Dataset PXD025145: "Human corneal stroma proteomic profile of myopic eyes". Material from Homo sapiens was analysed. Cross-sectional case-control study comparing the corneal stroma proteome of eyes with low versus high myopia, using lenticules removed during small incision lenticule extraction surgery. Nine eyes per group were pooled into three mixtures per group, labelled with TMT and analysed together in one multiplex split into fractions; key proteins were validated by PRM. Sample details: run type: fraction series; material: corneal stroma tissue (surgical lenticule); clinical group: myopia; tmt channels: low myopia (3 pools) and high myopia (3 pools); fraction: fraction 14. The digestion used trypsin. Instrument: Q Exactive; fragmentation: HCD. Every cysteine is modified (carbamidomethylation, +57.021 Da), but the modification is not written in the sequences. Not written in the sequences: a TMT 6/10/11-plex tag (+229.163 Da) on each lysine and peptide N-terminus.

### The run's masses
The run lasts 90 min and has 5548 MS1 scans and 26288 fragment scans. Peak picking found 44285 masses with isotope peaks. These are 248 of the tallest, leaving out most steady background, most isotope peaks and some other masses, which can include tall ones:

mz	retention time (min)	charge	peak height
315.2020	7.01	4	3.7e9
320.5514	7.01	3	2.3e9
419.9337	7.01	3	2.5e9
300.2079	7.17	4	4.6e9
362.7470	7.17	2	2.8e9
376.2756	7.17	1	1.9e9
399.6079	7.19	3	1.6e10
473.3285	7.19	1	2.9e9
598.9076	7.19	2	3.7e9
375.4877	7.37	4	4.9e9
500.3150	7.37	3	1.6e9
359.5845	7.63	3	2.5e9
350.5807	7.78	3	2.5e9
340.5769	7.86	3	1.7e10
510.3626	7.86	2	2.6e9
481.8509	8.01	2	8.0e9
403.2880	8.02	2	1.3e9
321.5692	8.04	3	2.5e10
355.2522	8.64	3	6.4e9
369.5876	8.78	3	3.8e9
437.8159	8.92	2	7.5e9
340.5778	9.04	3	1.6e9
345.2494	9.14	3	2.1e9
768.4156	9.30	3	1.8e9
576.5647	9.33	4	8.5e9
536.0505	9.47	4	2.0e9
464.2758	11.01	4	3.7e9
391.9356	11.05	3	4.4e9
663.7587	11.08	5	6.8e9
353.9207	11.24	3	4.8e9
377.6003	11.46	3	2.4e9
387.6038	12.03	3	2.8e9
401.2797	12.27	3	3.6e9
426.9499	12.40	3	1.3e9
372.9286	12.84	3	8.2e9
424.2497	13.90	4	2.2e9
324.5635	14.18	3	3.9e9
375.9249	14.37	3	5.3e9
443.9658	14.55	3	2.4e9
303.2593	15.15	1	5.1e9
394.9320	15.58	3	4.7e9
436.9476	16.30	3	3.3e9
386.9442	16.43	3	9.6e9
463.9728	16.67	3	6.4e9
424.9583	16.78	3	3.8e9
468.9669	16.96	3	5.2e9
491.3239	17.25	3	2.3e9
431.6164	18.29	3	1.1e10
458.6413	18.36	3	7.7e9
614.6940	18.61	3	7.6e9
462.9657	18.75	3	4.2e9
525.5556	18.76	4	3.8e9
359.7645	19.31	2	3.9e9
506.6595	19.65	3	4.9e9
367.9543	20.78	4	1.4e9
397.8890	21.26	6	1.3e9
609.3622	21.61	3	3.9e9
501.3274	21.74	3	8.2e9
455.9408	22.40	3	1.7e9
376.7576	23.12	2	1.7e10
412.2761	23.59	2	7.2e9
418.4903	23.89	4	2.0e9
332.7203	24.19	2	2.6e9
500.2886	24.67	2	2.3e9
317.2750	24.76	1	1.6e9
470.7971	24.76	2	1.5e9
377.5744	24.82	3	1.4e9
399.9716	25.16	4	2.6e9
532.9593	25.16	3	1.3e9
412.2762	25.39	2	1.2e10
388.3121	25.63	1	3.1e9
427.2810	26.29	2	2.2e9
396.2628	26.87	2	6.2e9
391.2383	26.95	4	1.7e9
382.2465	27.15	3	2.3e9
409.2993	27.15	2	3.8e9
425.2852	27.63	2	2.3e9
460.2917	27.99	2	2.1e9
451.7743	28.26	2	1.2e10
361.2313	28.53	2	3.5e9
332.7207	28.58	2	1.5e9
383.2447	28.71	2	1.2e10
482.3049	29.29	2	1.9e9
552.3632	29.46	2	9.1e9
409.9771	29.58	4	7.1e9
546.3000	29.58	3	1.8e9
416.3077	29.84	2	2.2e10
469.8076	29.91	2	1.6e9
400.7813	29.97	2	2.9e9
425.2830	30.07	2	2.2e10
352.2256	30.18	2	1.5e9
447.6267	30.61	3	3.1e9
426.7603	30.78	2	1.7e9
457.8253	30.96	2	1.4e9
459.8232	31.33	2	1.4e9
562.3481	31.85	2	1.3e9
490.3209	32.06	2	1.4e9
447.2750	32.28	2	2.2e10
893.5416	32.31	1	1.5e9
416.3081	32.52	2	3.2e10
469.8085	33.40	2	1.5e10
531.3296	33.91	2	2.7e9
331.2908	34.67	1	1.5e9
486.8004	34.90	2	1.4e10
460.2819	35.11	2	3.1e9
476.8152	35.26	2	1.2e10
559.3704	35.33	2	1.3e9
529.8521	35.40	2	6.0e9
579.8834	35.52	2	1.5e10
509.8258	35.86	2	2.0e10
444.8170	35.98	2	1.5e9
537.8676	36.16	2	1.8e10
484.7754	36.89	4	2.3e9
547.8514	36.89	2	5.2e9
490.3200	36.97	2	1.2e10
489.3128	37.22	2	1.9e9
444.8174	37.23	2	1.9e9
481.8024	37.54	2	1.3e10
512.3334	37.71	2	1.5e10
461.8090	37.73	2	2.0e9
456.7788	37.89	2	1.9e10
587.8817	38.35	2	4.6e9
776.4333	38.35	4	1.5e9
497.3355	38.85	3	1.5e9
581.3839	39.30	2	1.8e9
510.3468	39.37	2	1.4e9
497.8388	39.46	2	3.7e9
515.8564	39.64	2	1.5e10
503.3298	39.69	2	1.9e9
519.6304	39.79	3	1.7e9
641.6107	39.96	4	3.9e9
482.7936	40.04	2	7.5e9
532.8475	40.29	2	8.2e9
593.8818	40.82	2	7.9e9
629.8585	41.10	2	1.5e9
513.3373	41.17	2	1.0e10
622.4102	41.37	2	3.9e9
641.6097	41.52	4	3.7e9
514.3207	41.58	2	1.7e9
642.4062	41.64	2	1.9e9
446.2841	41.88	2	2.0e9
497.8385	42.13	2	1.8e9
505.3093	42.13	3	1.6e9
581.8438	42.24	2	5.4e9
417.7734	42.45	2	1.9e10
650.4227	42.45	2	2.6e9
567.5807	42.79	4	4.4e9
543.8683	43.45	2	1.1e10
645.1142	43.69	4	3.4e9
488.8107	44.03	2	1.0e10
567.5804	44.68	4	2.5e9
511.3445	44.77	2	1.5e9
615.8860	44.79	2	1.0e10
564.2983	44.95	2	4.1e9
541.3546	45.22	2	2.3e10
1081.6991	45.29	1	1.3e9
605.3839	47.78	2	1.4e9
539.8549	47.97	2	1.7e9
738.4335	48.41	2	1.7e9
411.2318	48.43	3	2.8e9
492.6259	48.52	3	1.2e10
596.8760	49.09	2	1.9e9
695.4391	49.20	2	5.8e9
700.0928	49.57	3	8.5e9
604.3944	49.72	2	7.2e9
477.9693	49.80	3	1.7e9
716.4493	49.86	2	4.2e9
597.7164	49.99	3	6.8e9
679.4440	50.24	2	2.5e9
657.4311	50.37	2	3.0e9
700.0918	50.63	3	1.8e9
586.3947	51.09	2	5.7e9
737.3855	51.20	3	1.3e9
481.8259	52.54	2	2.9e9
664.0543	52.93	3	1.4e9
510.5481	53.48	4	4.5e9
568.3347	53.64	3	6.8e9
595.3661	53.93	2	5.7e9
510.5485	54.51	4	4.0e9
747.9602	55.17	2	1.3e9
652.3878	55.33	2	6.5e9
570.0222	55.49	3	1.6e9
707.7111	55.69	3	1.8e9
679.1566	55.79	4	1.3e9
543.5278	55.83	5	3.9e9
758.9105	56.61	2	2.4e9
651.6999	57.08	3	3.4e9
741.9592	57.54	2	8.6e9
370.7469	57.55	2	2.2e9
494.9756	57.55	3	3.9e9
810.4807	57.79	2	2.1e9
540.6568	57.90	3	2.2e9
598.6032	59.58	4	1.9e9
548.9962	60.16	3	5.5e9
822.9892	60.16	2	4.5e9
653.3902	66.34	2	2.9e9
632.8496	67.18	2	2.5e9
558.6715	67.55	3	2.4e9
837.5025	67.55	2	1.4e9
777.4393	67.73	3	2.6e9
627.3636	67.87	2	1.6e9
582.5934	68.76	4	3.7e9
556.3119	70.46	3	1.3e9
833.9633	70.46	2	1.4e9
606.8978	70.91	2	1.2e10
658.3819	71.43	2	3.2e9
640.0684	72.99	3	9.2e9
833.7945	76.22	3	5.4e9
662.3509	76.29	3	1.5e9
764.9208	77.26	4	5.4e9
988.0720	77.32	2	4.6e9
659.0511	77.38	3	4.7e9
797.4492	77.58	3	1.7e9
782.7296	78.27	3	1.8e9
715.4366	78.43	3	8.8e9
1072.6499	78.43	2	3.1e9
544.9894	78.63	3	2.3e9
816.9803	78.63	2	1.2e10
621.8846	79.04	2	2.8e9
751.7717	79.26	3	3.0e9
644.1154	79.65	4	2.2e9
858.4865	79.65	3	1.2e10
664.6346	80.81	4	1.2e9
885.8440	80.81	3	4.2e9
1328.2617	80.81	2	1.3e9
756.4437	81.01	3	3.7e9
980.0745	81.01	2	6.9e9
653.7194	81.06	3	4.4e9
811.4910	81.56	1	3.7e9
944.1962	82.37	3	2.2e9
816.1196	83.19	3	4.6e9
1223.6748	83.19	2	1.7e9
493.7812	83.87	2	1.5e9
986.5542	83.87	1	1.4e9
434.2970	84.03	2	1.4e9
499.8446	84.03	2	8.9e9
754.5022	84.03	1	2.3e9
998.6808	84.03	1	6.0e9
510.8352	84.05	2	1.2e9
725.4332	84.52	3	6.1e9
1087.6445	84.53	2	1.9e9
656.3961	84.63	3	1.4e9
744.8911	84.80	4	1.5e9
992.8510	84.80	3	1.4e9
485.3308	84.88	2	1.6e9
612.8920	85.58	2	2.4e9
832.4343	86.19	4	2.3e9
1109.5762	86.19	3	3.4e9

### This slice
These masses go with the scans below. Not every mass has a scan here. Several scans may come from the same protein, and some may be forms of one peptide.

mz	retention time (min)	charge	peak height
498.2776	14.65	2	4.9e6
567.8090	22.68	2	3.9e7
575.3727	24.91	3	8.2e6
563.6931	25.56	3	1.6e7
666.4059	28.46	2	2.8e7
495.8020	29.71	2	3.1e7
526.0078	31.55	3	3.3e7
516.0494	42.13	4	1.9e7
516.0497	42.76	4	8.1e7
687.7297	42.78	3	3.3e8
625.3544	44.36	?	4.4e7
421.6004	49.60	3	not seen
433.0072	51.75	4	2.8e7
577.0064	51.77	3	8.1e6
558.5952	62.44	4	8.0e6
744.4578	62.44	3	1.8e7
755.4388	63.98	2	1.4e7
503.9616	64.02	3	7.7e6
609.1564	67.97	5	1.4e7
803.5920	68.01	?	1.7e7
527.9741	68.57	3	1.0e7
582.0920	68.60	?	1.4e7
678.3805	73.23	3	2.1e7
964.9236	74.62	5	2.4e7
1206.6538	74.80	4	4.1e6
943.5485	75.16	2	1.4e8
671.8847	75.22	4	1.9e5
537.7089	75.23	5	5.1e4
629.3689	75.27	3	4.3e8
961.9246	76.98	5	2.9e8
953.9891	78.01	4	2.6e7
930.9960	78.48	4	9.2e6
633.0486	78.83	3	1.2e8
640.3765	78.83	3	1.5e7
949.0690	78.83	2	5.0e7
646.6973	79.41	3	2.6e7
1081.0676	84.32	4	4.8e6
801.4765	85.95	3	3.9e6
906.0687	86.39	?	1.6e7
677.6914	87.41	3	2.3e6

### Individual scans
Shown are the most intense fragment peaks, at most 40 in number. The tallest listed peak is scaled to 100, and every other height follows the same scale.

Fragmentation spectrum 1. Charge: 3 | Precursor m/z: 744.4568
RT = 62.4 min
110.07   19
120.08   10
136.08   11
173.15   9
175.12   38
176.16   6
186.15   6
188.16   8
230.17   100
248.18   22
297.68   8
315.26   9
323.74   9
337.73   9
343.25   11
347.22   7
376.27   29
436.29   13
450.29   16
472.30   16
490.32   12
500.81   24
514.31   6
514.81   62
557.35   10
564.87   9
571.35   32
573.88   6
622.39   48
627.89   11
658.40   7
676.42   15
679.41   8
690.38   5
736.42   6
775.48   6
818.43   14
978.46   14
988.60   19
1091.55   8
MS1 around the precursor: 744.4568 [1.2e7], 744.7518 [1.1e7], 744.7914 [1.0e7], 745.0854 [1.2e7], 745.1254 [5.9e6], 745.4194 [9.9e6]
Fragment ions: 376.27 = y1 +K; 490.32 = y2 +N; 676.42 = y4 +SV; 775.48 = y5 +V; 988.60 = y7 +NV; 343.25 = b1 +L; 472.30 = b2 +E; 658.40 = b4 +VS; 564.87 = b6++ +LK; 622.39 = b7++ +N(+0.98); 679.41 = b8++ +N; 315.26 = a1; 230.17 = intact tag
Suggested sequence: LEVSLKN(+0.98)NVVSVNK (99%)
Protein: Transforming growth factor-beta-induced protein ig-h3 (TGFBI, Q15582)

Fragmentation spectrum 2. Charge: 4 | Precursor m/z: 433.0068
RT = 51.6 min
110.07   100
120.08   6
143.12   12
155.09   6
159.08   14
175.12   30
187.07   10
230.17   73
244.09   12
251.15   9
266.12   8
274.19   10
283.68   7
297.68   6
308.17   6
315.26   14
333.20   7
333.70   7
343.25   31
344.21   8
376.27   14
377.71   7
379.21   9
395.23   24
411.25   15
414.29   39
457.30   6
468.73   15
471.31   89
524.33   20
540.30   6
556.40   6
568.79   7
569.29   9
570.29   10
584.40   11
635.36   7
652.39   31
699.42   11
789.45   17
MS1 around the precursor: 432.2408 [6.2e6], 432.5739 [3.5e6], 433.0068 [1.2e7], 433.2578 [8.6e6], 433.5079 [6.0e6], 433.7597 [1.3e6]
Fragment ions: 175.12 = y1 +R; 274.19 = y2 +V; 411.25 = y3 +H; 524.33 = y4 +L; 652.39 = y5 +Q; 789.45 = y6 +H; 395.23 = y6++; 343.25 = b1 +L; 414.29 = b2 +A; 471.31 = b3 +G; 584.40 = b4 +L; 699.42 = b5 +D; 635.36 = y5-NH3; 315.26 = a1; 556.40 = a4; 159.08 = internal-DA-CO; 187.07 = internal-DA; 244.09 = internal-DAG; 251.15 = internal-LH; 266.12 = internal-HQ; 308.17 = internal-GLH; 379.21 = internal-LHQ; 110.07 = H immonium; 230.17 = intact tag
Suggested sequence: LAGLDAGLHQLHVR (99%)
Protein: C-type lectin domain family 11 member A (CLEC11A, Q9Y240)

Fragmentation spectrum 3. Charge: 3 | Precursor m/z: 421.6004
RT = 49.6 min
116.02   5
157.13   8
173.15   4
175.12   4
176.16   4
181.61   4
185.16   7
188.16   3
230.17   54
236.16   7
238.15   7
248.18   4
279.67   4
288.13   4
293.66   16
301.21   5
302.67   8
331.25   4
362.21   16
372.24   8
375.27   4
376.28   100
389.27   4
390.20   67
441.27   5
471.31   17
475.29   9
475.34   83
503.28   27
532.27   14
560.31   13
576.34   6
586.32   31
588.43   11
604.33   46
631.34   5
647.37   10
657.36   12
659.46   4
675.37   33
Fragment ions: 376.28 = y1 +K; 475.34 = y2 +V; 588.43 = y3 +I; 659.46 = y4 +A; 390.20 = b1 +C; 503.28 = b2 +L; 604.33 = b3 +T; 675.37 = b4 +A; 372.24 = y5-NH3++; 586.32 = b3-H2O; 657.36 = b4-H2O; 362.21 = a1; 475.29 = a2; 576.34 = a3; 647.37 = a4; 230.17 = intact tag
Suggested sequence: CLTAIVK (99%)
Protein: Annexin A1 (ANXA1, P04083)

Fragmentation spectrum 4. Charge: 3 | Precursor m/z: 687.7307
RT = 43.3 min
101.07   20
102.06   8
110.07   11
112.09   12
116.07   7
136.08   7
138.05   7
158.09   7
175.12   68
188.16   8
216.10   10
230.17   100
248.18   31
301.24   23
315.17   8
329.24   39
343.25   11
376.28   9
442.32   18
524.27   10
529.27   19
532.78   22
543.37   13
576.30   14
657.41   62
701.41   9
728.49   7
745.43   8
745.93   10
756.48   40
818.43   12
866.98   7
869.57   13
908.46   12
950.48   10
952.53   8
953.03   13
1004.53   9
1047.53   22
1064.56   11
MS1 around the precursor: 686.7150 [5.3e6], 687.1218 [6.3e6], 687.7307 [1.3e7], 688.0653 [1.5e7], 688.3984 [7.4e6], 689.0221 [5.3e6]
Fragment ions: 175.12 = y1 +R; 529.27 = y4 +PQE; 1064.56 = y9; 532.78 = y9++; 866.98 = y15++; 329.24 = b1 +V; 442.32 = b2 +I; 543.37 = b3 +T; 657.41 = b4 +N; 756.48 = b5 +V; 869.57 = b6 +L; 158.09 = y1-NH3; 950.48 = y8-NH3; 1047.53 = y9-NH3; 524.27 = y9-NH3++; 301.24 = a1; 728.49 = a5; 216.10 = internal-TN; 315.17 = internal-TNV; 101.07 = Q immonium; 102.06 = E immonium; 112.09 = R-NH3 immonium; 230.17 = intact tag
Suggested sequence: VITNVLQPPANRPQER (99%)
Protein: Transforming growth factor-beta-induced protein ig-h3 (TGFBI, Q15582)

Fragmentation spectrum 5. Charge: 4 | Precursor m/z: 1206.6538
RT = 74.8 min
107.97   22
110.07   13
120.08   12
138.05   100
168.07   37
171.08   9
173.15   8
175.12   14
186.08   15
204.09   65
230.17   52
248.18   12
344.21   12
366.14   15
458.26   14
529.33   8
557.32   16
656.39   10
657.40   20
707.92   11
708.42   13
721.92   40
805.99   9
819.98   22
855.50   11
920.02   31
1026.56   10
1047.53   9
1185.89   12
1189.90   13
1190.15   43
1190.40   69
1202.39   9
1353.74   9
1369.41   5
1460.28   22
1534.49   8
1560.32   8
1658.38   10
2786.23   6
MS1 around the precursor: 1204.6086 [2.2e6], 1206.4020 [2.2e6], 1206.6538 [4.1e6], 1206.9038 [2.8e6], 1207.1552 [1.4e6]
Fragment ions: 175.12 = y1 +R; 344.21 = b1 +N; 458.26 = b2 +N; 557.32 = b3 +V; 656.39 = b4 +V; 657.40 = b8++; 721.92 = b9++ +E; 819.98 = b11++ +PV; 855.50 = b12++ +A; 920.02 = b13++ +E; 1047.53 = y9-NH3; 529.33 = a3; 1189.90 = precursor-CH4SO++++; 110.07 = H immonium; 230.17 = intact tag; 1190.15 = precursor-CH4SO++++ isotope; 1190.40 = precursor-CH4SO++++ 2nd isotope
Suggested sequence: NNVVSVNKEPVAEPDIM(+15.99)ATNGVVHVITNVLQPPANRPQER selected as M+3 (45%); else NNVVSVNKEPVAEP(+15.99)DIMATNGVVHVITNVLQPPANRPQER selected as M+3 (20%); else NNVVSVNKEPVAEPDIM(+15.99)ATN(+0.98)GVVHVITNVLQPPANRPQER selected as M+2 (15%); else NNVVSVNKEPVAEPDIMATNGVVH(+15.99)VITNVLQPPANRPQER selected as M+3 (5%)
Protein: Transforming growth factor-beta-induced protein ig-h3 (TGFBI, Q15582), if the peptide is right

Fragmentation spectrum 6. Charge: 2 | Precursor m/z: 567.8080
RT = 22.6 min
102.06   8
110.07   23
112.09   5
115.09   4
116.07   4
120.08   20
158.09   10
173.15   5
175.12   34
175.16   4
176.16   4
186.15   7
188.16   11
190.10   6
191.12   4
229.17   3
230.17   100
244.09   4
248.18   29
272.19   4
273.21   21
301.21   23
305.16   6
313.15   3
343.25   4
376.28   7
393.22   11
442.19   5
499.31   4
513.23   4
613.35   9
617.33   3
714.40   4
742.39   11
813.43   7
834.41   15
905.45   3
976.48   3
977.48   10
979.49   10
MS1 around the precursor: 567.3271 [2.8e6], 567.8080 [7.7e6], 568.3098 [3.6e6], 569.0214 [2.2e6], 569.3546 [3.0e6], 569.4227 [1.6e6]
Fragment ions: 175.12 = y1 +R; 393.22 = y3 +AF; 834.41 = y7; 301.21 = b1 +A; 499.31 = b3 +PT; 613.35 = b4 +N; 742.39 = b5 +E; 813.43 = b6 +A; 158.09 = y1-NH3; 305.16 = y2-NH3; 273.21 = a1; 714.40 = a5; 313.15 = internal-PTN; 442.19 = internal-PTNE; 513.23 = internal-PTNEA; 102.06 = E immonium; 112.09 = R-NH3 immonium; 120.08 = F immonium; 230.17 = intact tag
Suggested sequence: APTNEAFR (99%)
Protein: Transforming growth factor-beta-induced protein ig-h3 (TGFBI, Q15582)

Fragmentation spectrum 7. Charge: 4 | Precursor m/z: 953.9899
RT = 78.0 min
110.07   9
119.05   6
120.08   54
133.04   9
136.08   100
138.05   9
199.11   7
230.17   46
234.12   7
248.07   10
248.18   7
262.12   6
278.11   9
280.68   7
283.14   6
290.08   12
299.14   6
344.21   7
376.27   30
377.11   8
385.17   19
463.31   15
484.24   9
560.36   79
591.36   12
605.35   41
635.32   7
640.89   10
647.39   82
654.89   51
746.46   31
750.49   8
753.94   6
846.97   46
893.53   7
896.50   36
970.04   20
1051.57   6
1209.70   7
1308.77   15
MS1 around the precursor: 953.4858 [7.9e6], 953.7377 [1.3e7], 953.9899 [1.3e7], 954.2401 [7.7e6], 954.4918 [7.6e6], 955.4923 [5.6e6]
Fragment ions: 376.27 = y1 +K; 463.31 = y2 +S; 560.36 = y3 +P; 280.68 = y3++; 647.39 = y4 +S; 746.46 = y5 +V; 893.53 = y6 +F; 750.49 = b2 +YK; 1209.70 = b6; 605.35 = b6++; 1308.77 = b7 +V; 654.89 = b7++; 753.94 = b9++ +PT; 846.97 = b11++ +GE; 896.50 = b12++ +V; 970.04 = b13++ +F; 1051.57 = b14++ +Y; 199.11 = internal-PT; 234.12 = internal-NF-CO; 248.07 = internal-SC; 262.12 = internal-NF; 278.11 = internal-YN; 290.08 = internal-CE; 377.11 = internal-SCE; 385.17 = internal-PTGE; 484.24 = internal-PTGEV; 120.08 = F immonium; 133.04 = C(cam) immonium; 136.08 = Y immonium; 230.17 = intact tag
Suggested sequence: YKPFSQVPTGEVFYYSCEYNFVSPSK selected as M+2 (95%)
Protein: Complement factor H-related protein 1 (CFHR1, Q03591) (or a close relative)

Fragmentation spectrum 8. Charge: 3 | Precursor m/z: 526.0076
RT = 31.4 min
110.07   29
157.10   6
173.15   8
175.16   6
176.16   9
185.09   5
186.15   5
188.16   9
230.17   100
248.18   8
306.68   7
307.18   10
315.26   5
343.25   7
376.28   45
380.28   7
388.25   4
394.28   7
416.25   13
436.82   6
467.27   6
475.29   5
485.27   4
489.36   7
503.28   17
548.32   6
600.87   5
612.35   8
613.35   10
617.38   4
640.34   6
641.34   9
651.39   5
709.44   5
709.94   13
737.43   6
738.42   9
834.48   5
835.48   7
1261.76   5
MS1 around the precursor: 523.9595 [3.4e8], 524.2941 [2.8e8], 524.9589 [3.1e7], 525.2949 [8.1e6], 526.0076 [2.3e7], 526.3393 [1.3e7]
Fragment ions: 376.28 = y1 +K; 548.32 = y3 +GD; 617.38 = y7++; 343.25 = b1 +L; 394.28 = b3++ +KS; 600.87 = b7++; 315.26 = a1; 230.17 = intact tag
Suggested sequence: LKSLQGDK (95%)
Protein: Transforming growth factor-beta-induced protein ig-h3 (TGFBI, Q15582)

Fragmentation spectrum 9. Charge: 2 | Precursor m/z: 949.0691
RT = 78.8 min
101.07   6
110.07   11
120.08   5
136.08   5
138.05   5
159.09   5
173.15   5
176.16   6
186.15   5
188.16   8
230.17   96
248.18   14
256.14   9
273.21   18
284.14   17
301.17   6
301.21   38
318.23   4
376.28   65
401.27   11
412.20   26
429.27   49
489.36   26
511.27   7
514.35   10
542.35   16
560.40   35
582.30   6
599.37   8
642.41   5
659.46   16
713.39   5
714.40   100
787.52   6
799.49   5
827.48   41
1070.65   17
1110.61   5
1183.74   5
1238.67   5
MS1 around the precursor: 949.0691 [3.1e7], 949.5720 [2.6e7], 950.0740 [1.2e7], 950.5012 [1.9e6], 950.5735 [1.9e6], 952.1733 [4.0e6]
Fragment ions: 376.28 = y1 +K; 489.36 = y2 +I; 560.40 = y3 +A; 659.46 = y4 +V; 787.52 = y5 +Q; 1070.65 = y7 +PW; 1183.74 = y8 +L; 301.21 = b1 +A; 429.27 = b2 +Q; 542.35 = b3 +L; 599.37 = b4 +G; 714.40 = b5 +D; 827.48 = b6 +L; 1110.61 = b8 +PW; 1238.67 = b9 +Q; 273.21 = a1; 401.27 = a2; 514.35 = a3; 799.49 = a6; 256.14 = internal-PW-CO; 284.14 = internal-PW; 412.20 = internal-PWQ; 511.27 = internal-PWQV; 582.30 = internal-PWQVA; 101.07 = Q immonium; 159.09 = W immonium; 230.17 = intact tag
Suggested sequence: AQLGDLPWQVAIK (99%)
Protein: Complement factor I (CFI, P05156)

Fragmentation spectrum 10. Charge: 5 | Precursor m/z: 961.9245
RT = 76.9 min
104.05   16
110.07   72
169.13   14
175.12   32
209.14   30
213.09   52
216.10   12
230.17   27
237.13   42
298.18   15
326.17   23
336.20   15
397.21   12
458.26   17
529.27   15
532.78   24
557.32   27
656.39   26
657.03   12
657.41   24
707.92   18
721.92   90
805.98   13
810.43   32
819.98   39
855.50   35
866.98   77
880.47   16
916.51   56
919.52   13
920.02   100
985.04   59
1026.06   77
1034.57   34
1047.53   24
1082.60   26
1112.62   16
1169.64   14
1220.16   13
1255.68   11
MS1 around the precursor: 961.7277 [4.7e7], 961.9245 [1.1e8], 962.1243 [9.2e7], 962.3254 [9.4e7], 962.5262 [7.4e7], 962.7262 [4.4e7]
Fragment ions: 175.12 = y1 +R; 529.27 = y4 +PQE; 532.78 = y9++; 810.43 = y14++; 866.98 = y15++ +I; 916.51 = y16++ +V; 985.04 = y17++ +H; 657.03 = y17+++; 1034.57 = y18++ +V; 1112.62 = y20++ +GV; 1169.64 = y21++ +N; 1220.16 = y22++ +T; 1255.68 = y23++ +A; 458.26 = b2 +NN; 557.32 = b3 +V; 656.39 = b4 +V; 657.41 = b8++; 721.92 = b9++ +E; 819.98 = b11++ +PV; 855.50 = b12++ +A; 920.02 = b13++ +E; 1026.06 = b15++ +PD; 1082.60 = b16++ +I; 1047.53 = y9-NH3; 209.14 = internal-VH-CO; 213.09 = internal-PD; 216.10 = internal-TN; 237.13 = internal-VH; 326.17 = internal-EPV; 336.20 = internal-VVH; 397.21 = internal-EPVA; 104.05 = M immonium; 110.07 = H immonium; 230.17 = intact tag
Suggested sequence: NNVVSVNKEPVAEPDIMATNGVVHVITNVLQPPANRPQER selected as M+1 (98%)
Protein: Transforming growth factor-beta-induced protein ig-h3 (TGFBI, Q15582)

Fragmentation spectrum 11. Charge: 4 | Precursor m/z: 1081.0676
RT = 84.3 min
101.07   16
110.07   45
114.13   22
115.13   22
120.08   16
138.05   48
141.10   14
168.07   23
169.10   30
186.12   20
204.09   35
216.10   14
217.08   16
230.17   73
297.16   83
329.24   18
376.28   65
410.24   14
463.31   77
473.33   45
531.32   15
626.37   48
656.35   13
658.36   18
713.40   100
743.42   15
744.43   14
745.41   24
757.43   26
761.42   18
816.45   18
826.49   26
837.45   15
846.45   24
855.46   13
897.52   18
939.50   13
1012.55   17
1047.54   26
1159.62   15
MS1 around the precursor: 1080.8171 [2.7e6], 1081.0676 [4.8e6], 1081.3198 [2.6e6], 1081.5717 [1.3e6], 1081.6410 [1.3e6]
Fragment ions: 376.28 = y1 +K; 463.31 = y2 +S; 626.37 = y3 +Y; 713.40 = y4 +S; 826.49 = y5 +I; 897.52 = y6 +A; 1012.55 = y7 +D; 1159.62 = y8 +F; 329.24 = b1 +V; 531.32 = b3 +MA; 745.41 = b5 +VD; 816.45 = b6 +A; 656.35 = b11++; 761.42 = b13++ +PL; 855.46 = b15++ +ST; 939.50 = b17++ +PA; 1047.54 = b19++ +SE; 846.45 = b15-H2O++; 141.10 = internal-PA-CO; 169.10 = internal-PA; 216.10 = internal-NT; 217.08 = internal-SE; 297.16 = internal-PAQ; 410.24 = internal-PAQI; 101.07 = Q immonium; 110.07 = H immonium; 120.08 = F immonium; 230.17 = intact tag
Suggested sequence: VMAVDALASSHPLSTPASEINTPAQISELFDAISYSK selected as M+2 (60%); else VMAVDALASSHPLSTPASEIN(+0.98)TPAQISELFDAISYSK selected as M+1 (20%); else VMAVDALASSHPLSTPASEINTPAQ(+0.98)ISELFDAISYSK selected as M+1 (5%)
Protein: Aminopeptidase N (ANPEP, P15144)

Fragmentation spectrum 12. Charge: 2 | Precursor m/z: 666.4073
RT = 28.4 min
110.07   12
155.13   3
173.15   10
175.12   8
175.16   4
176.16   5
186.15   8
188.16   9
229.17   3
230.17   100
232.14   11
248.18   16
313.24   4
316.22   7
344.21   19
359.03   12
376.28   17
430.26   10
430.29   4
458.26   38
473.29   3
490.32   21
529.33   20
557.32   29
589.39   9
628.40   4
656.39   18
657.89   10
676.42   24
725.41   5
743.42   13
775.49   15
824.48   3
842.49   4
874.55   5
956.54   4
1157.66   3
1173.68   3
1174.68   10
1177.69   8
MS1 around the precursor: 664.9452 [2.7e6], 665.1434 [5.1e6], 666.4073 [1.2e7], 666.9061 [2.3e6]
Against scan 1, the neutral mass is about 899.55 Da lighter. The peaks in common include that scan's y1, y2, y4 and y5.
Fragment ions: 376.28 = y1 +K; 490.32 = y2 +N; 589.39 = y3 +V; 676.42 = y4 +S; 775.49 = y5 +V; 874.55 = y6 +V; 344.21 = b1 +N; 458.26 = b2 +N; 557.32 = b3 +V; 656.39 = b4 +V; 743.42 = b5 +S; 842.49 = b6 +V; 956.54 = b7 +N; 473.29 = y2-NH3; 725.41 = b5-H2O; 824.48 = b6-H2O; 316.22 = a1; 430.26 = a2; 529.33 = a3; 628.40 = a4; 657.89 = precursor-NH3++; 230.17 = intact tag
Suggested sequence: NNVVSVNK (99%)
Protein: Transforming growth factor-beta-induced protein ig-h3 (TGFBI, Q15582)

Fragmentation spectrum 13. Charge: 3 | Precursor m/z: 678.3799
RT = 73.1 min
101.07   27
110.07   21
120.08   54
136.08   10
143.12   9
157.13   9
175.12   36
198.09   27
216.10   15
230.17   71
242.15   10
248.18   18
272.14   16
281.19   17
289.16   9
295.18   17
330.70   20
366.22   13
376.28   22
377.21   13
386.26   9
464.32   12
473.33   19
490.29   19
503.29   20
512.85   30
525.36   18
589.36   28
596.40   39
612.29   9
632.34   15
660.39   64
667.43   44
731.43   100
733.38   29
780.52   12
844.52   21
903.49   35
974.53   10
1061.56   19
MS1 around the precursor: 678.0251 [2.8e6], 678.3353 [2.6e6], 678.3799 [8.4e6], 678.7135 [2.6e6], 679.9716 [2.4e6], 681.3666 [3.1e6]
Fragment ions: 175.12 = y1 +R; 289.16 = y2 +N; 503.29 = y4 +TL; 632.34 = y5 +E; 733.38 = y6 +T; 903.49 = y8 +GL; 974.53 = y9 +A; 1061.56 = y10 +S; 377.21 = b1 +M(+15.99); 490.29 = b2 +L; 589.36 = b3 +V; 660.39 = b4 +A; 731.43 = b5 +A; 844.52 = b6 +I; 272.14 = y2-NH3; 525.36 = b3-CH4SO; 596.40 = b4-CH4SO; 667.43 = b5-CH4SO; 780.52 = b6-CH4SO; 198.09 = internal-QS-H2O; 216.10 = internal-QS; 242.15 = internal-IQ; 101.07 = Q immonium; 230.17 = intact tag
Suggested sequence: M(+15.99)LVAAIQSAGLTETLNR (99%)
Protein: Transforming growth factor-beta-induced protein ig-h3 (TGFBI, Q15582)

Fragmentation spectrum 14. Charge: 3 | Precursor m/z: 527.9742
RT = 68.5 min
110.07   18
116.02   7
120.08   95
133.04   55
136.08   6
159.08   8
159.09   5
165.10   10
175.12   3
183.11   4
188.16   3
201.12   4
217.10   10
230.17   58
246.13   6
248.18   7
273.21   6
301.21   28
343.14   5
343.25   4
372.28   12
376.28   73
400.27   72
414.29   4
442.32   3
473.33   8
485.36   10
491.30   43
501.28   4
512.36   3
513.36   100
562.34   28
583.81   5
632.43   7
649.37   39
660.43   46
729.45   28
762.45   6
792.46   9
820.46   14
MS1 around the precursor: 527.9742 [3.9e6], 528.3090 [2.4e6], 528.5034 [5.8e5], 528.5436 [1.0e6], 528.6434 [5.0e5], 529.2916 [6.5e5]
Fragment ions: 376.28 = y1 +K; 491.30 = y2 +D; 562.34 = y3 +A; 649.37 = y4 +S; 762.45 = y5 +L; 301.21 = b1 +A; 400.27 = b2 +V; 513.36 = b3 +I; 660.43 = b4 +F; 820.46 = b5 +C; 273.21 = a1; 372.28 = a2; 485.36 = a3; 632.43 = a4; 792.46 = a5; 159.08 = internal-SA; 183.11 = internal-LS-H2O; 201.12 = internal-LS; 120.08 = F immonium; 133.04 = C(cam) immonium; 230.17 = intact tag
Suggested sequence: AVIFCLSADK (99%)
Protein: Destrin (DSTN, P60981)

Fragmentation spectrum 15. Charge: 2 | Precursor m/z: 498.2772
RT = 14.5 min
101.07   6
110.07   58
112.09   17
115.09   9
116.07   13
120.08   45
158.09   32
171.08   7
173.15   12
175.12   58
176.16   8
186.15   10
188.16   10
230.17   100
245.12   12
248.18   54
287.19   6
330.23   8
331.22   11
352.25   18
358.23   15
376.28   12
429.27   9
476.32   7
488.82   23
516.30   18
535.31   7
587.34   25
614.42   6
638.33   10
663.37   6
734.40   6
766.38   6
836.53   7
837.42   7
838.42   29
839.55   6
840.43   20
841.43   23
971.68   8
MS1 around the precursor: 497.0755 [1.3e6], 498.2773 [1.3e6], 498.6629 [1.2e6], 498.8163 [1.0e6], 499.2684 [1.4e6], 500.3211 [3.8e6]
Fragment ions: 175.12 = y1 +R; 638.33 = y6; 358.23 = b1 +Q; 429.27 = b2 +A; 516.30 = b3 +S; 587.34 = b4 +A; 734.40 = b5 +F; 158.09 = y1-NH3; 245.12 = y2-NH3; 330.23 = a1; 101.07 = Q immonium; 112.09 = R-NH3 immonium; 120.08 = F immonium; 230.17 = intact tag
Suggested sequence: QASAFSR (99%)
Protein: Transforming growth factor-beta-induced protein ig-h3 (TGFBI, Q15582)

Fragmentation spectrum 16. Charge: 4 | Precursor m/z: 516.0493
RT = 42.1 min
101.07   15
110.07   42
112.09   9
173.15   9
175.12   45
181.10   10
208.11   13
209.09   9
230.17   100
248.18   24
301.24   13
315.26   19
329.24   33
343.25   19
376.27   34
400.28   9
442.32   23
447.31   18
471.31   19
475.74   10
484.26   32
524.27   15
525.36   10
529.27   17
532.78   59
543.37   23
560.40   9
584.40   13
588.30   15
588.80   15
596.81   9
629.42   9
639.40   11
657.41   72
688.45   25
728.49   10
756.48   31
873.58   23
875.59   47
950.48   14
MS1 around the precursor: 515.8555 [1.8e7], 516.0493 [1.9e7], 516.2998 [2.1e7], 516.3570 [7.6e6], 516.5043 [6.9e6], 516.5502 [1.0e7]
The same neutral mass as scan 4, at another charge. The peaks in common include scan 4's b1, b2, b3, b4, b5, y1, y4 and y9++.
Fragment ions: 175.12 = y1 +R; 529.27 = y4 +PQE; 484.26 = y8++; 532.78 = y9++ +P; 596.81 = y10++ +Q; 329.24 = b1 +V; 442.32 = b2 +I; 543.37 = b3 +T; 657.41 = b4 +N; 756.48 = b5 +V; 950.48 = y8-NH3; 475.74 = y8-NH3++; 524.27 = y9-NH3++; 588.30 = y10-NH3++; 525.36 = b3-H2O; 639.40 = b4-H2O; 301.24 = a1; 629.42 = a4; 728.49 = a5; 101.07 = Q immonium; 112.09 = R-NH3 immonium; 230.17 = intact tag; 588.80 = y10-NH3++ isotope
Suggested sequence: VITNVLQPPANRPQER (99%)
Protein: Transforming growth factor-beta-induced protein ig-h3 (TGFBI, Q15582)

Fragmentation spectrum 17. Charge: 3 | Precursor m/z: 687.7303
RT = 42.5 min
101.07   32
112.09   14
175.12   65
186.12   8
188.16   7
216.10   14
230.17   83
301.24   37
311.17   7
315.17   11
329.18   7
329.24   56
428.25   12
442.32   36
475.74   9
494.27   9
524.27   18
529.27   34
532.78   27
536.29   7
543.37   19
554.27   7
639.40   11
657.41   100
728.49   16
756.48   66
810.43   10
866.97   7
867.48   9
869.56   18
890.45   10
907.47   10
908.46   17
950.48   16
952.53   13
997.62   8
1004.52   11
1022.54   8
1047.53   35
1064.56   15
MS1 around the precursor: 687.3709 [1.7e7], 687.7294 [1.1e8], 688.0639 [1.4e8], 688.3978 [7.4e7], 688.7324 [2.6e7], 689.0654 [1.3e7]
The same neutral mass as scan 16, at another charge and at about the same time. The peaks in common include that scan's b1, b2, b3, b4, b5, y1, y4 and y9++.
Fragment ions: 175.12 = y1 +R; 529.27 = y4 +PQE; 1064.56 = y9; 532.78 = y9++; 810.43 = y14++; 866.97 = y15++ +I; 329.24 = b1 +V; 442.32 = b2 +I; 543.37 = b3 +T; 657.41 = b4 +N; 756.48 = b5 +V; 869.56 = b6 +L; 997.62 = b7 +Q; 950.48 = y8-NH3; 475.74 = y8-NH3++; 1047.53 = y9-NH3; 524.27 = y9-NH3++; 639.40 = b4-H2O; 301.24 = a1; 728.49 = a5; 216.10 = internal-TN; 311.17 = internal-ITN-H2O; 315.17 = internal-TNV; 329.18 = internal-ITN; 428.25 = internal-ITNV; 536.29 = internal-PPANR; 101.07 = Q immonium; 112.09 = R-NH3 immonium; 230.17 = intact tag; 867.48 = y15++ isotope
Suggested sequence: VITNVLQPPANRPQER (99%)
Protein: Transforming growth factor-beta-induced protein ig-h3 (TGFBI, Q15582)

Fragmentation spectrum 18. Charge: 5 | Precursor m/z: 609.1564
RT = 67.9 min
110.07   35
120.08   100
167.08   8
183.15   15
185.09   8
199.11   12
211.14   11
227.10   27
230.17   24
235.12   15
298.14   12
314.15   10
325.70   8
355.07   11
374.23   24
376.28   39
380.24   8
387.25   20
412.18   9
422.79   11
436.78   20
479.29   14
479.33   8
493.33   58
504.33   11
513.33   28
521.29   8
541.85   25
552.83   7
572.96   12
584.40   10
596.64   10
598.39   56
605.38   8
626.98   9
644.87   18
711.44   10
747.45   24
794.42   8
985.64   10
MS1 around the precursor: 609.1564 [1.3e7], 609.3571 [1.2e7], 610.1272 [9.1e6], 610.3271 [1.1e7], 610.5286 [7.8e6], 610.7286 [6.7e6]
Fragment ions: 376.28 = y1 +K; 513.33 = y2 +H; 325.70 = y3++ +H; 747.45 = y4 +P; 374.23 = y4++; 479.29 = y6++ +PL; 552.83 = y7++ +F; 644.87 = y9++ +PS; 387.25 = b3++ +KGE; 436.78 = b4++ +V; 985.64 = b5 +L; 493.33 = b5++; 541.85 = b6++ +P; 598.39 = b7++ +L; 711.44 = b9++ +PE; 167.08 = internal-PS-H2O; 183.15 = internal-LP-CO; 185.09 = internal-PS; 199.11 = internal-PE-CO; 211.14 = internal-LP; 227.10 = internal-PE; 235.12 = internal-PH; 298.14 = internal-PEA; 412.18 = internal-PEAN; 110.07 = H immonium; 120.08 = F immonium; 230.17 = intact tag
Suggested sequence: KGEVLPLPEANFPSFPLPHHK (99%)
Protein: Histidine-rich glycoprotein (HRG, P04196)

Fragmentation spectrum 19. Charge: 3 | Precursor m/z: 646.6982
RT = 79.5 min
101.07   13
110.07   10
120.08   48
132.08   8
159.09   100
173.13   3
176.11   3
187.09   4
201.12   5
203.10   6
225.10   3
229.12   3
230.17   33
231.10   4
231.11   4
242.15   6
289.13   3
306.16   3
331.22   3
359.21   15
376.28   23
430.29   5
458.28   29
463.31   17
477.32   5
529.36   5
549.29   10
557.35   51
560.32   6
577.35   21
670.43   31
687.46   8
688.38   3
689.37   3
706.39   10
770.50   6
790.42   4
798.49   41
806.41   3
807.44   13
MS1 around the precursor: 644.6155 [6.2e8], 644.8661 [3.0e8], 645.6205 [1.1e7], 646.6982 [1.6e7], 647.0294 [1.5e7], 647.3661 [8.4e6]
Fragment ions: 376.28 = y1 +K; 463.31 = y2 +S; 577.35 = y3 +N; 706.39 = y4 +E; 807.44 = y5 +T; 359.21 = b1 +E; 458.28 = b2 +V; 557.35 = b3 +V; 670.43 = b4 +L; 798.49 = b5 +Q; 560.32 = y3-NH3; 688.38 = y4-H2O; 689.37 = y4-NH3; 790.42 = y5-NH3; 331.22 = a1; 430.29 = a2; 529.36 = a3; 770.50 = a5; 203.10 = internal-TE-CO; 231.10 = internal-TE; 242.15 = internal-LQ; 101.07 = Q immonium; 120.08 = F immonium; 159.09 = W immonium; 230.17 = intact tag
Suggested sequence: EVVLQWFTENSK (99%)
Protein: Aminopeptidase N (ANPEP, P15144)

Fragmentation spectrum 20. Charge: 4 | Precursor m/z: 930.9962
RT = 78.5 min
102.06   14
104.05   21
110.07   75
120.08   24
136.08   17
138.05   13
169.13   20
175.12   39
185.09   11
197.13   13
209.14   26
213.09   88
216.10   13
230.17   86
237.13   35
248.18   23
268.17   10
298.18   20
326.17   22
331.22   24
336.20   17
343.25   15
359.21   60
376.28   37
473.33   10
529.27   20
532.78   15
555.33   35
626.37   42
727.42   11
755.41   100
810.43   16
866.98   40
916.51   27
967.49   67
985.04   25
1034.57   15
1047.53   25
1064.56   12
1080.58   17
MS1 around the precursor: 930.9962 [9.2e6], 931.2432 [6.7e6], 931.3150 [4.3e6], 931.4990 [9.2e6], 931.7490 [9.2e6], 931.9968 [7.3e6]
Compared with scan 4, the neutral mass is about 1659.79 Da heavier. The peaks in common include scan 4's y1, y4, y9, y9++ and y15++.
Fragment ions: 175.12 = y1 +R; 529.27 = y4 +PQE; 1064.56 = y9; 532.78 = y9++; 810.43 = y14++; 866.98 = y15++ +I; 916.51 = y16++ +V; 985.04 = y17++ +H; 1034.57 = y18++ +V; 359.21 = b1 +E; 555.33 = b3 +PV; 626.37 = b4 +A; 755.41 = b5 +E; 967.49 = b7 +PD; 1080.58 = b8 +I; 1047.53 = y9-NH3; 331.22 = a1; 727.42 = a5; 169.13 = internal-PV-CO; 185.09 = internal-PD-CO; 197.13 = internal-PV; 209.14 = internal-VH-CO; 213.09 = internal-PD; 216.10 = internal-TN; 237.13 = internal-VH; 268.17 = internal-PVA; 326.17 = internal-PDI; 336.20 = internal-VVH; 102.06 = E immonium; 104.05 = M immonium; 110.07 = H immonium; 230.17 = intact tag
Suggested sequence: EPVAEPDIMATNGVVHVITNVLQPPANRPQER (90%)
Protein: Transforming growth factor-beta-induced protein ig-h3 (TGFBI, Q15582)

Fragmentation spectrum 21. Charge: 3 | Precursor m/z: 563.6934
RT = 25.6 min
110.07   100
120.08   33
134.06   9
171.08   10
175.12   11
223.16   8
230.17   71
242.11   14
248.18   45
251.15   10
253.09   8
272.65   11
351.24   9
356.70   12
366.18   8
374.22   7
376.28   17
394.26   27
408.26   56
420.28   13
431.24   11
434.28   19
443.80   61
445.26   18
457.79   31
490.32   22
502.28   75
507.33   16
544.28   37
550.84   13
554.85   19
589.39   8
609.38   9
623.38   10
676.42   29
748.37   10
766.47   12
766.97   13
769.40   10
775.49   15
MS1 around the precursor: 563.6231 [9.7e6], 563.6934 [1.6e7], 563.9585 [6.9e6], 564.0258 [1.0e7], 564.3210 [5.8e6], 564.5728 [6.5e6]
Against scan 12, the neutral mass is about 357.26 Da heavier. Recurring here: scan 12's y1, y2, y3, y4 and y5.
Fragment ions: 376.28 = y1 +K; 490.32 = y2 +N; 589.39 = y3 +V; 676.42 = y4 +S; 775.49 = y5 +V; 351.24 = b2++ +KN; 408.26 = b3++ +N; 457.79 = b4++ +V; 507.33 = b5++ +V; 550.84 = b6++ +S; 230.17 = intact tag
Suggested sequence: KNNVVSVNK (99%)
Protein: Transforming growth factor-beta-induced protein ig-h3 (TGFBI, Q15582)

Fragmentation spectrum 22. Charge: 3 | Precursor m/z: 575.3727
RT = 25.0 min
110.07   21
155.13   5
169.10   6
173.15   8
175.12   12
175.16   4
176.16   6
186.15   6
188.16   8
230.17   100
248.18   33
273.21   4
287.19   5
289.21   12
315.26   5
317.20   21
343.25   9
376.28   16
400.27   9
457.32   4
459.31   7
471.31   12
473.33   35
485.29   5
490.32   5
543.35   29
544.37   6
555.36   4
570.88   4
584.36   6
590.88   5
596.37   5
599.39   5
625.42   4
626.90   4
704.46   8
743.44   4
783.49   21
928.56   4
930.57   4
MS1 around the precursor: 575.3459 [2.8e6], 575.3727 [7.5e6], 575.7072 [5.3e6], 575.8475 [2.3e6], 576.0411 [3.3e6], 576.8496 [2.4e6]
Fragment ions: 376.28 = y1 +K; 473.33 = y2 +P; 544.37 = y3 +A; 783.49 = y6 +PAA; 570.88 = y7++ +K; 704.46 = y10++ +PAV; 317.20 = b1 +S; 485.29 = b3 +PA; 584.36 = b4 +V; 471.31 = b5++ +K; 555.36 = b7++ +PA; 590.88 = b8++ +A; 289.21 = a1; 625.42 = internal-PAVK; 230.17 = intact tag
Suggested sequence: SPAVKPAAAPK (99%)
Protein: Nucleolar and coiled-body phosphoprotein 1 (NOLC1, Q14978)

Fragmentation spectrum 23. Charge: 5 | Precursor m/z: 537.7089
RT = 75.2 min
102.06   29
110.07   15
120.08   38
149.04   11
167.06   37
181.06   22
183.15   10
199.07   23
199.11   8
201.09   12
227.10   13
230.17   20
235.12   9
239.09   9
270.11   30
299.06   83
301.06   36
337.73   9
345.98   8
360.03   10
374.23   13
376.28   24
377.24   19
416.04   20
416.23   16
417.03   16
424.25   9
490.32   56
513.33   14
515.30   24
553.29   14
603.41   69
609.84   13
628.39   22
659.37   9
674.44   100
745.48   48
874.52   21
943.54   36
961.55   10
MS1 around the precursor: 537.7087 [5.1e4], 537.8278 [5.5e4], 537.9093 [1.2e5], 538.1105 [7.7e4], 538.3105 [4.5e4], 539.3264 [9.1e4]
Compared with scan 18, this peptide measures about 357.24 Da lighter. Shared peaks include that scan's y1, y2 and y4++.
Fragment ions: 376.28 = y1 +K; 513.33 = y2 +H; 374.23 = y4++ +PH; 416.23 = b2 +GE; 515.30 = b3 +V; 628.39 = b4 +L; 102.06 = E immonium; 110.07 = H immonium; 120.08 = F immonium; 230.17 = intact tag
Suggested sequence: GEVLPLPEANFPSFPLPHHK (90%)
Protein: Histidine-rich glycoprotein (HRG, P04196)

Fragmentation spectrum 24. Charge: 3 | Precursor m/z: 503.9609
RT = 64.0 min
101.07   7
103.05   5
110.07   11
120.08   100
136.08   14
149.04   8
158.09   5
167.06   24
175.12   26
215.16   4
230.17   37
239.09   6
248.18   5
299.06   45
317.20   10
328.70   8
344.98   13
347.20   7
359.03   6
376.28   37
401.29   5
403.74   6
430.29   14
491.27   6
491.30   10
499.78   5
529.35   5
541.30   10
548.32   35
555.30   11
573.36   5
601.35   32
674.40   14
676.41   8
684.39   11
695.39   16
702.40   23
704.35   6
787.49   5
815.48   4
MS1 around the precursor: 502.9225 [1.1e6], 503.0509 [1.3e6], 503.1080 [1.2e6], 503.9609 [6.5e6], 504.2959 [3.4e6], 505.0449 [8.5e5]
Fragment ions: 175.12 = y1 +R; 401.29 = y3 +LL; 529.35 = y4 +Q; 676.41 = y5 +F; 491.27 = b6++; 555.30 = b7++ +Q; 158.09 = y1-NH3; 541.30 = b3-NH3; 704.35 = b4-NH3; 101.07 = Q immonium; 120.08 = F immonium; 136.08 = Y immonium; 230.17 = intact tag
Suggested sequence: RDGYLFQLLR (90%)
Protein: Histidine-rich glycoprotein (HRG, P04196)

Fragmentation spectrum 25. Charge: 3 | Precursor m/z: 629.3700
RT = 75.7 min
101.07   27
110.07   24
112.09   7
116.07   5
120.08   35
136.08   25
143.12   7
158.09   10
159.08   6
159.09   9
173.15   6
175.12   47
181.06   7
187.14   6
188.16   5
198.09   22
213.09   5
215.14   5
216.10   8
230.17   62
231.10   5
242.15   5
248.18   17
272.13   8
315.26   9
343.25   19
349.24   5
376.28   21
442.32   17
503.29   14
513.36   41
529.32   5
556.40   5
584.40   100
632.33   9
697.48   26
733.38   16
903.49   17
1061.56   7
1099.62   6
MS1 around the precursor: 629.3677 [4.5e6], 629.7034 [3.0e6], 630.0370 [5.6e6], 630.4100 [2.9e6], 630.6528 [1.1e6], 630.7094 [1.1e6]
Against scan 13, the neutral mass is about 147.03 Da lighter. The peaks in common include scan 13's y1, y4, y5, y6, y8 and y10. Moved by the same mass: scan 13's b2 to 343.25 (b1 here), b3 to 442.32 (b2 here), b4 to 513.36 (b3 here), b5 to 584.40 (b4 here), b6 to 697.48 (b5 here).
Fragment ions: 175.12 = y1 +R; 503.29 = y4 +TLN; 632.33 = y5 +E; 733.38 = y6 +T; 903.49 = y8 +GL; 1061.56 = y10 +SA; 343.25 = b1 +L; 442.32 = b2 +V; 513.36 = b3 +A; 584.40 = b4 +A; 697.48 = b5 +I; 158.09 = y1-NH3; 272.13 = y2-NH3; 315.26 = a1; 556.40 = a4; 159.08 = internal-SA; 187.14 = internal-LT-CO; 198.09 = internal-QS-H2O; 213.09 = internal-TE-H2O; 215.14 = internal-LT; 216.10 = internal-QS; 231.10 = internal-TE; 242.15 = internal-IQ; 101.07 = Q immonium; 112.09 = R-NH3 immonium; 230.17 = intact tag
Suggested sequence: LVAAIQSAGLTETLNR (99%)
Protein: Transforming growth factor-beta-induced protein ig-h3 (TGFBI, Q15582)

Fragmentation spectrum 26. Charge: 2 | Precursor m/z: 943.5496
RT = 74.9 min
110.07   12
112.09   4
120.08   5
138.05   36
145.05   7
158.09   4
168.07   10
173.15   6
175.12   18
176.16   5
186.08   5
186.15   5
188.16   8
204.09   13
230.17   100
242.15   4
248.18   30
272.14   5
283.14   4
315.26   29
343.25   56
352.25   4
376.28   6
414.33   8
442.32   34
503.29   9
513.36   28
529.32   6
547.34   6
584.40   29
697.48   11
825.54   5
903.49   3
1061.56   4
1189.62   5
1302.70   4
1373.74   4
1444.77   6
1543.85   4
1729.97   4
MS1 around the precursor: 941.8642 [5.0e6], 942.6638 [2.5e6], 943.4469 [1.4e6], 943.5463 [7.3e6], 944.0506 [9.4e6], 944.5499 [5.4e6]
The same neutral mass as scan 25, at another charge. Shared peaks include that scan's b2, b3, b4, b5, y1, y4, y8 and y10.
Fragment ions: 175.12 = y1 +R; 503.29 = y4 +TLN; 903.49 = y8; 1061.56 = y10 +SA; 1189.62 = y11 +Q; 1302.70 = y12 +I; 1373.74 = y13 +A; 1444.77 = y14 +A; 1543.85 = y15 +V; 343.25 = b1 +L; 442.32 = b2 +V; 513.36 = b3 +A; 584.40 = b4 +A; 697.48 = b5 +I; 825.54 = b6 +Q; 158.09 = y1-NH3; 272.14 = y2-NH3; 315.26 = a1; 414.33 = a2; 242.15 = internal-IQ; 112.09 = R-NH3 immonium; 230.17 = intact tag
Suggested sequence: LVAAIQSAGLTETLNR (99%)
Protein: Transforming growth factor-beta-induced protein ig-h3 (TGFBI, Q15582)

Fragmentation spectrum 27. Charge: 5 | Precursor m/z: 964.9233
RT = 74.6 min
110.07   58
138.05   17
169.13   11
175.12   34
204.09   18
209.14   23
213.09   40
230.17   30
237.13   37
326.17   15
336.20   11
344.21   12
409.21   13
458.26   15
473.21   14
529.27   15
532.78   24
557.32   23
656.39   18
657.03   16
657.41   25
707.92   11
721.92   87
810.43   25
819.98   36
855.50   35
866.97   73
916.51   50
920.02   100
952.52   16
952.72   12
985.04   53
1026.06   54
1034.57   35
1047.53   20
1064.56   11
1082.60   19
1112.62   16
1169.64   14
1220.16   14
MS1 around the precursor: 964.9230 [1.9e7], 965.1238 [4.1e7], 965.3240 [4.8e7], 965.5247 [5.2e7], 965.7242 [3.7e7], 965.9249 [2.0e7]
Compared with scan 20, the neutral mass is about 1099.62 Da heavier. Recurring here: that scan's y4, y9, y9++, y14++, y15++, y16++, y17++ and y18++.
Fragment ions: 175.12 = y1 +R; 529.27 = y4 +PQE; 1064.56 = y9; 532.78 = y9++; 810.43 = y14++; 866.97 = y15++ +I; 916.51 = y16++ +V; 985.04 = y17++ +H; 657.03 = y17+++; 1034.57 = y18++ +V; 1112.62 = y20++ +GV; 1169.64 = y21++ +N; 1220.16 = y22++ +T; 344.21 = b1 +N; 458.26 = b2 +N; 557.32 = b3 +V; 656.39 = b4 +V; 657.41 = b8++; 721.92 = b9++ +E; 819.98 = b11++ +PV; 855.50 = b12++ +A; 920.02 = b13++ +E; 1026.06 = b15++ +PD; 1082.60 = b16++ +I; 1047.53 = y9-NH3; 209.14 = internal-VH-CO; 213.09 = internal-PD; 237.13 = internal-VH; 326.17 = internal-EPV; 336.20 = internal-VVH; 473.21 = internal-PDIM(+15.99); 110.07 = H immonium; 230.17 = intact tag
Suggested sequence: NNVVSVNKEPVAEPDIM(+15.99)ATNGVVHVITNVLQPPANRPQER (99%)
Protein: Transforming growth factor-beta-induced protein ig-h3 (TGFBI, Q15582)

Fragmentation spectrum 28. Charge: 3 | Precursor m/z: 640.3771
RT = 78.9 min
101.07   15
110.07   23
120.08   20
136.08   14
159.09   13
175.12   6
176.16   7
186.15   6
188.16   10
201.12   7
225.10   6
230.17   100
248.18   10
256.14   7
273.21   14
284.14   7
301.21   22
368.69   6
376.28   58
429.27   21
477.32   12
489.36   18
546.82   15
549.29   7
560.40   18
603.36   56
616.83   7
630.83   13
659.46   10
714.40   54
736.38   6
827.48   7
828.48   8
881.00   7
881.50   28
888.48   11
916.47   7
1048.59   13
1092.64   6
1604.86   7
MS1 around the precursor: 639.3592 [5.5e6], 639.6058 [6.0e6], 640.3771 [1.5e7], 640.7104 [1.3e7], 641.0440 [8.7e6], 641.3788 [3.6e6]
Fragment ions: nothing assigned
Suggested sequence: no peptide assigned

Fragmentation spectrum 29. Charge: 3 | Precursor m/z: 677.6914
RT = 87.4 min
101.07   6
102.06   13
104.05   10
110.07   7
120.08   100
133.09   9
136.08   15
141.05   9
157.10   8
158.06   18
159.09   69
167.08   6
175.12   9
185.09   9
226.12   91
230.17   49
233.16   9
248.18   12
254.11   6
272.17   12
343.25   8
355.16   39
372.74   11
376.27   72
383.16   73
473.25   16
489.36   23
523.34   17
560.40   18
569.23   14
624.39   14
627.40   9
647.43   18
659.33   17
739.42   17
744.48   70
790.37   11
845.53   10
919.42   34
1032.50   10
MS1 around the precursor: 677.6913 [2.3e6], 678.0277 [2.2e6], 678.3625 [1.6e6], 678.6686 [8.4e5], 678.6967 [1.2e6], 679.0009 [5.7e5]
Fragment ions: 376.27 = y1 +K; 523.34 = y2 +F; 624.39 = y3 +T; 739.42 = y4 +D; 473.25 = b2 +QD; 659.33 = b3 +W; 790.37 = b4 +M; 919.42 = b5 +E; 1032.50 = b6 +L; 101.07 = Q immonium; 102.06 = E immonium; 104.05 = M immonium; 120.08 = F immonium; 159.09 = W immonium; 230.17 = intact tag
Suggested sequence: QDWMELFIDTFK (99%)
Protein: Isoform 2C2A of Collagen alpha-2(VI) chain (COL6A2, P12110-2)

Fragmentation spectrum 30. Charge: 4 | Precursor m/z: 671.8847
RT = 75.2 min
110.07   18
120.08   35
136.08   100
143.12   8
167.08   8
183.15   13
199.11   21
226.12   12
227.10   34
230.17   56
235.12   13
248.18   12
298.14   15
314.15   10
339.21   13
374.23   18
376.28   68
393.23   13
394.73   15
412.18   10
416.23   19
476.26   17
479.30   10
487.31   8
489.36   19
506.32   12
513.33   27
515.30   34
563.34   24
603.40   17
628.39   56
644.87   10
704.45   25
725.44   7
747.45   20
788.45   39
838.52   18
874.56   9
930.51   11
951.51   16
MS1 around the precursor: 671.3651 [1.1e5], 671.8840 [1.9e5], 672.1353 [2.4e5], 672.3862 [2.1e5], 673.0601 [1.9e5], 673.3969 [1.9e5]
Same neutral mass as scan 23, at another charge and at about the same time. Recurring here: that scan's b2, b3, b4, y1, y2 and y4++.
Fragment ions: 376.28 = y1 +K; 513.33 = y2 +H; 747.45 = y4 +PH; 374.23 = y4++; 479.30 = y6++ +PL; 644.87 = y9++ +PSF; 416.23 = b2 +GE; 515.30 = b3 +V; 628.39 = b4 +L; 725.44 = b5 +P; 838.52 = b6 +L; 487.31 = a3; 298.14 = internal-PEA; 412.18 = internal-PEAN; 110.07 = H immonium; 120.08 = F immonium; 230.17 = intact tag
Suggested sequence: GEVLPLPEANFPSFPLPHHK (90%)
Protein: Histidine-rich glycoprotein (HRG, P04196)

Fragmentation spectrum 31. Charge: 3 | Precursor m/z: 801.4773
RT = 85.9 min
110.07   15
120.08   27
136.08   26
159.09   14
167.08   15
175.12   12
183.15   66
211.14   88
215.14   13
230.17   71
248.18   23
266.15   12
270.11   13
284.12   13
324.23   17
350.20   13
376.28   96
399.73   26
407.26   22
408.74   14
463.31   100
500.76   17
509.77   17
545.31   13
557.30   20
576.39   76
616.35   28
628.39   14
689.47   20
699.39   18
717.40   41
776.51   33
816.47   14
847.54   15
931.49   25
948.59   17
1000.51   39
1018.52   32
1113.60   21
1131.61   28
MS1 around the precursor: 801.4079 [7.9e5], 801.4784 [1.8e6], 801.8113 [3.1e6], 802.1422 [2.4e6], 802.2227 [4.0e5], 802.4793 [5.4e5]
Fragment ions: 376.28 = y1 +K; 463.31 = y2 +S; 576.39 = y3 +L; 689.47 = y4 +I; 776.51 = y5 +S; 847.54 = y6 +A; 948.59 = y7 +T; 545.31 = b3 +DVT; 616.35 = b4 +A; 717.40 = b5 +T; 816.47 = b6 +V; 931.49 = b7 +D; 1018.52 = b8 +S; 1131.61 = b9 +L; 699.39 = b5-H2O; 1000.51 = b8-H2O; 1113.60 = b9-H2O; 183.15 = internal-LP-CO; 211.14 = internal-LP; 215.14 = internal-IT; 324.23 = internal-LPL; 230.17 = intact tag
Suggested sequence: DVTATVDSLPLITASILSK (99%)
Protein: Thymidine phosphorylase (TYMP, P19971)

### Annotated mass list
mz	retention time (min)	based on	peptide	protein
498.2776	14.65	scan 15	QASAFSR	TGFBI
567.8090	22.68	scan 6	APTNEAFR	TGFBI
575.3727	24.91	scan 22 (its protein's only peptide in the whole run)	SPAVKPAAAPK	NOLC1 (rests on one peptide)
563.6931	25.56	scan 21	KNNVVSVNK	TGFBI
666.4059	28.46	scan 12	NNVVSVNK	TGFBI
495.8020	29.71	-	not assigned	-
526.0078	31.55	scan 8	LKSLQGDK	TGFBI
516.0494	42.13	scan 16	VITNVLQPPANRPQER	TGFBI
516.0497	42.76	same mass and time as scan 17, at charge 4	VITNVLQPPANRPQER	TGFBI
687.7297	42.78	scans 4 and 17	VITNVLQPPANRPQER	TGFBI
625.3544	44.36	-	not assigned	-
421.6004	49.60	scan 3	CLTAIVK	ANXA1
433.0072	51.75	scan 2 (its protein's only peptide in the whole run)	LAGLDAGLHQLHVR	CLEC11A (rests on one peptide)
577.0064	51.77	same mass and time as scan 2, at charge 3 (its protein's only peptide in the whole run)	LAGLDAGLHQLHVR	CLEC11A (rests on one peptide)
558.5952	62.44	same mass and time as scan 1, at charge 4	LEVSLKN(+0.98)NVVSVNK	TGFBI
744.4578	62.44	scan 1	LEVSLKN(+0.98)NVVSVNK	TGFBI
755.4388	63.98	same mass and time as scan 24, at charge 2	RDGYLFQLLR	HRG
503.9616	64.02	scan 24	RDGYLFQLLR	HRG
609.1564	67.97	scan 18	KGEVLPLPEANFPSFPLPHHK	HRG
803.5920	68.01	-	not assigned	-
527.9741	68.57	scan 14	AVIFCLSADK	DSTN
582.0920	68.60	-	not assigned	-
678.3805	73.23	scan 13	M(+15.99)LVAAIQSAGLTETLNR	TGFBI
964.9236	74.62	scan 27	NNVVSVNKEPVAEPDIM(+15.99)ATNGVVHVITNVLQPPANRPQER	TGFBI
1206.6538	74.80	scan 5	NNVVSVNKEPVAEPDIM(+15.99)ATNGVVHVITNVLQPPANRPQER selected as M+3 (only a guess)	TGFBI, if the peptide is right
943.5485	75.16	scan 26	LVAAIQSAGLTETLNR	TGFBI
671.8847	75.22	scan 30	GEVLPLPEANFPSFPLPHHK	HRG
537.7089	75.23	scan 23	GEVLPLPEANFPSFPLPHHK	HRG
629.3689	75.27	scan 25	LVAAIQSAGLTETLNR	TGFBI
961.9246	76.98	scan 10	NNVVSVNKEPVAEPDIMATNGVVHVITNVLQPPANRPQER selected as M+1	TGFBI
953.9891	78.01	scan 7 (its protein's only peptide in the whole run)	YKPFSQVPTGEVFYYSCEYNFVSPSK selected as M+2	CFHR1 (or a close relative) (rests on one peptide)
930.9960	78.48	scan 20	EPVAEPDIMATNGVVHVITNVLQPPANRPQER	TGFBI
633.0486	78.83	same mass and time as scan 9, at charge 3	AQLGDLPWQVAIK	CFI
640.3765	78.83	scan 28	not assigned	-
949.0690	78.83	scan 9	AQLGDLPWQVAIK	CFI
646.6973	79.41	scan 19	EVVLQWFTENSK	ANPEP
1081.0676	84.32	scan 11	VMAVDALASSHPLSTPASEINTPAQISELFDAISYSK selected as M+2 (uncertain)	ANPEP
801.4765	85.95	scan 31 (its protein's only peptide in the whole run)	DVTATVDSLPLITASILSK	TYMP (rests on one peptide)
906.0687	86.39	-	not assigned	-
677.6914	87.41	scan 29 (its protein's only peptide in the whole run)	QDWMELFIDTFK	COL6A2 (rests on one peptide)

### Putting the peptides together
- Scans 1, 4, 6, 8, 10, 12, 13, 15, 16, 17, 20, 21, 25, 26 and 27: 11 peptides of Transforming growth factor-beta-induced protein ig-h3 (TGFBI, Q15582). These scans cover residues 517-533, 541-548, 589-642 and 656-662 of its 683 residues. Scan 5 may belong here too.
- Scans 11 and 19: 2 peptides of Aminopeptidase N (ANPEP, P15144). These scans cover residues 443-479 and 956-967 of its 967 residues.
- Scans 18, 23, 24 and 30: 3 peptides of Histidine-rich glycoprotein (HRG, P04196). These scans cover residues 43-52 and 466-486 of its 525 residues.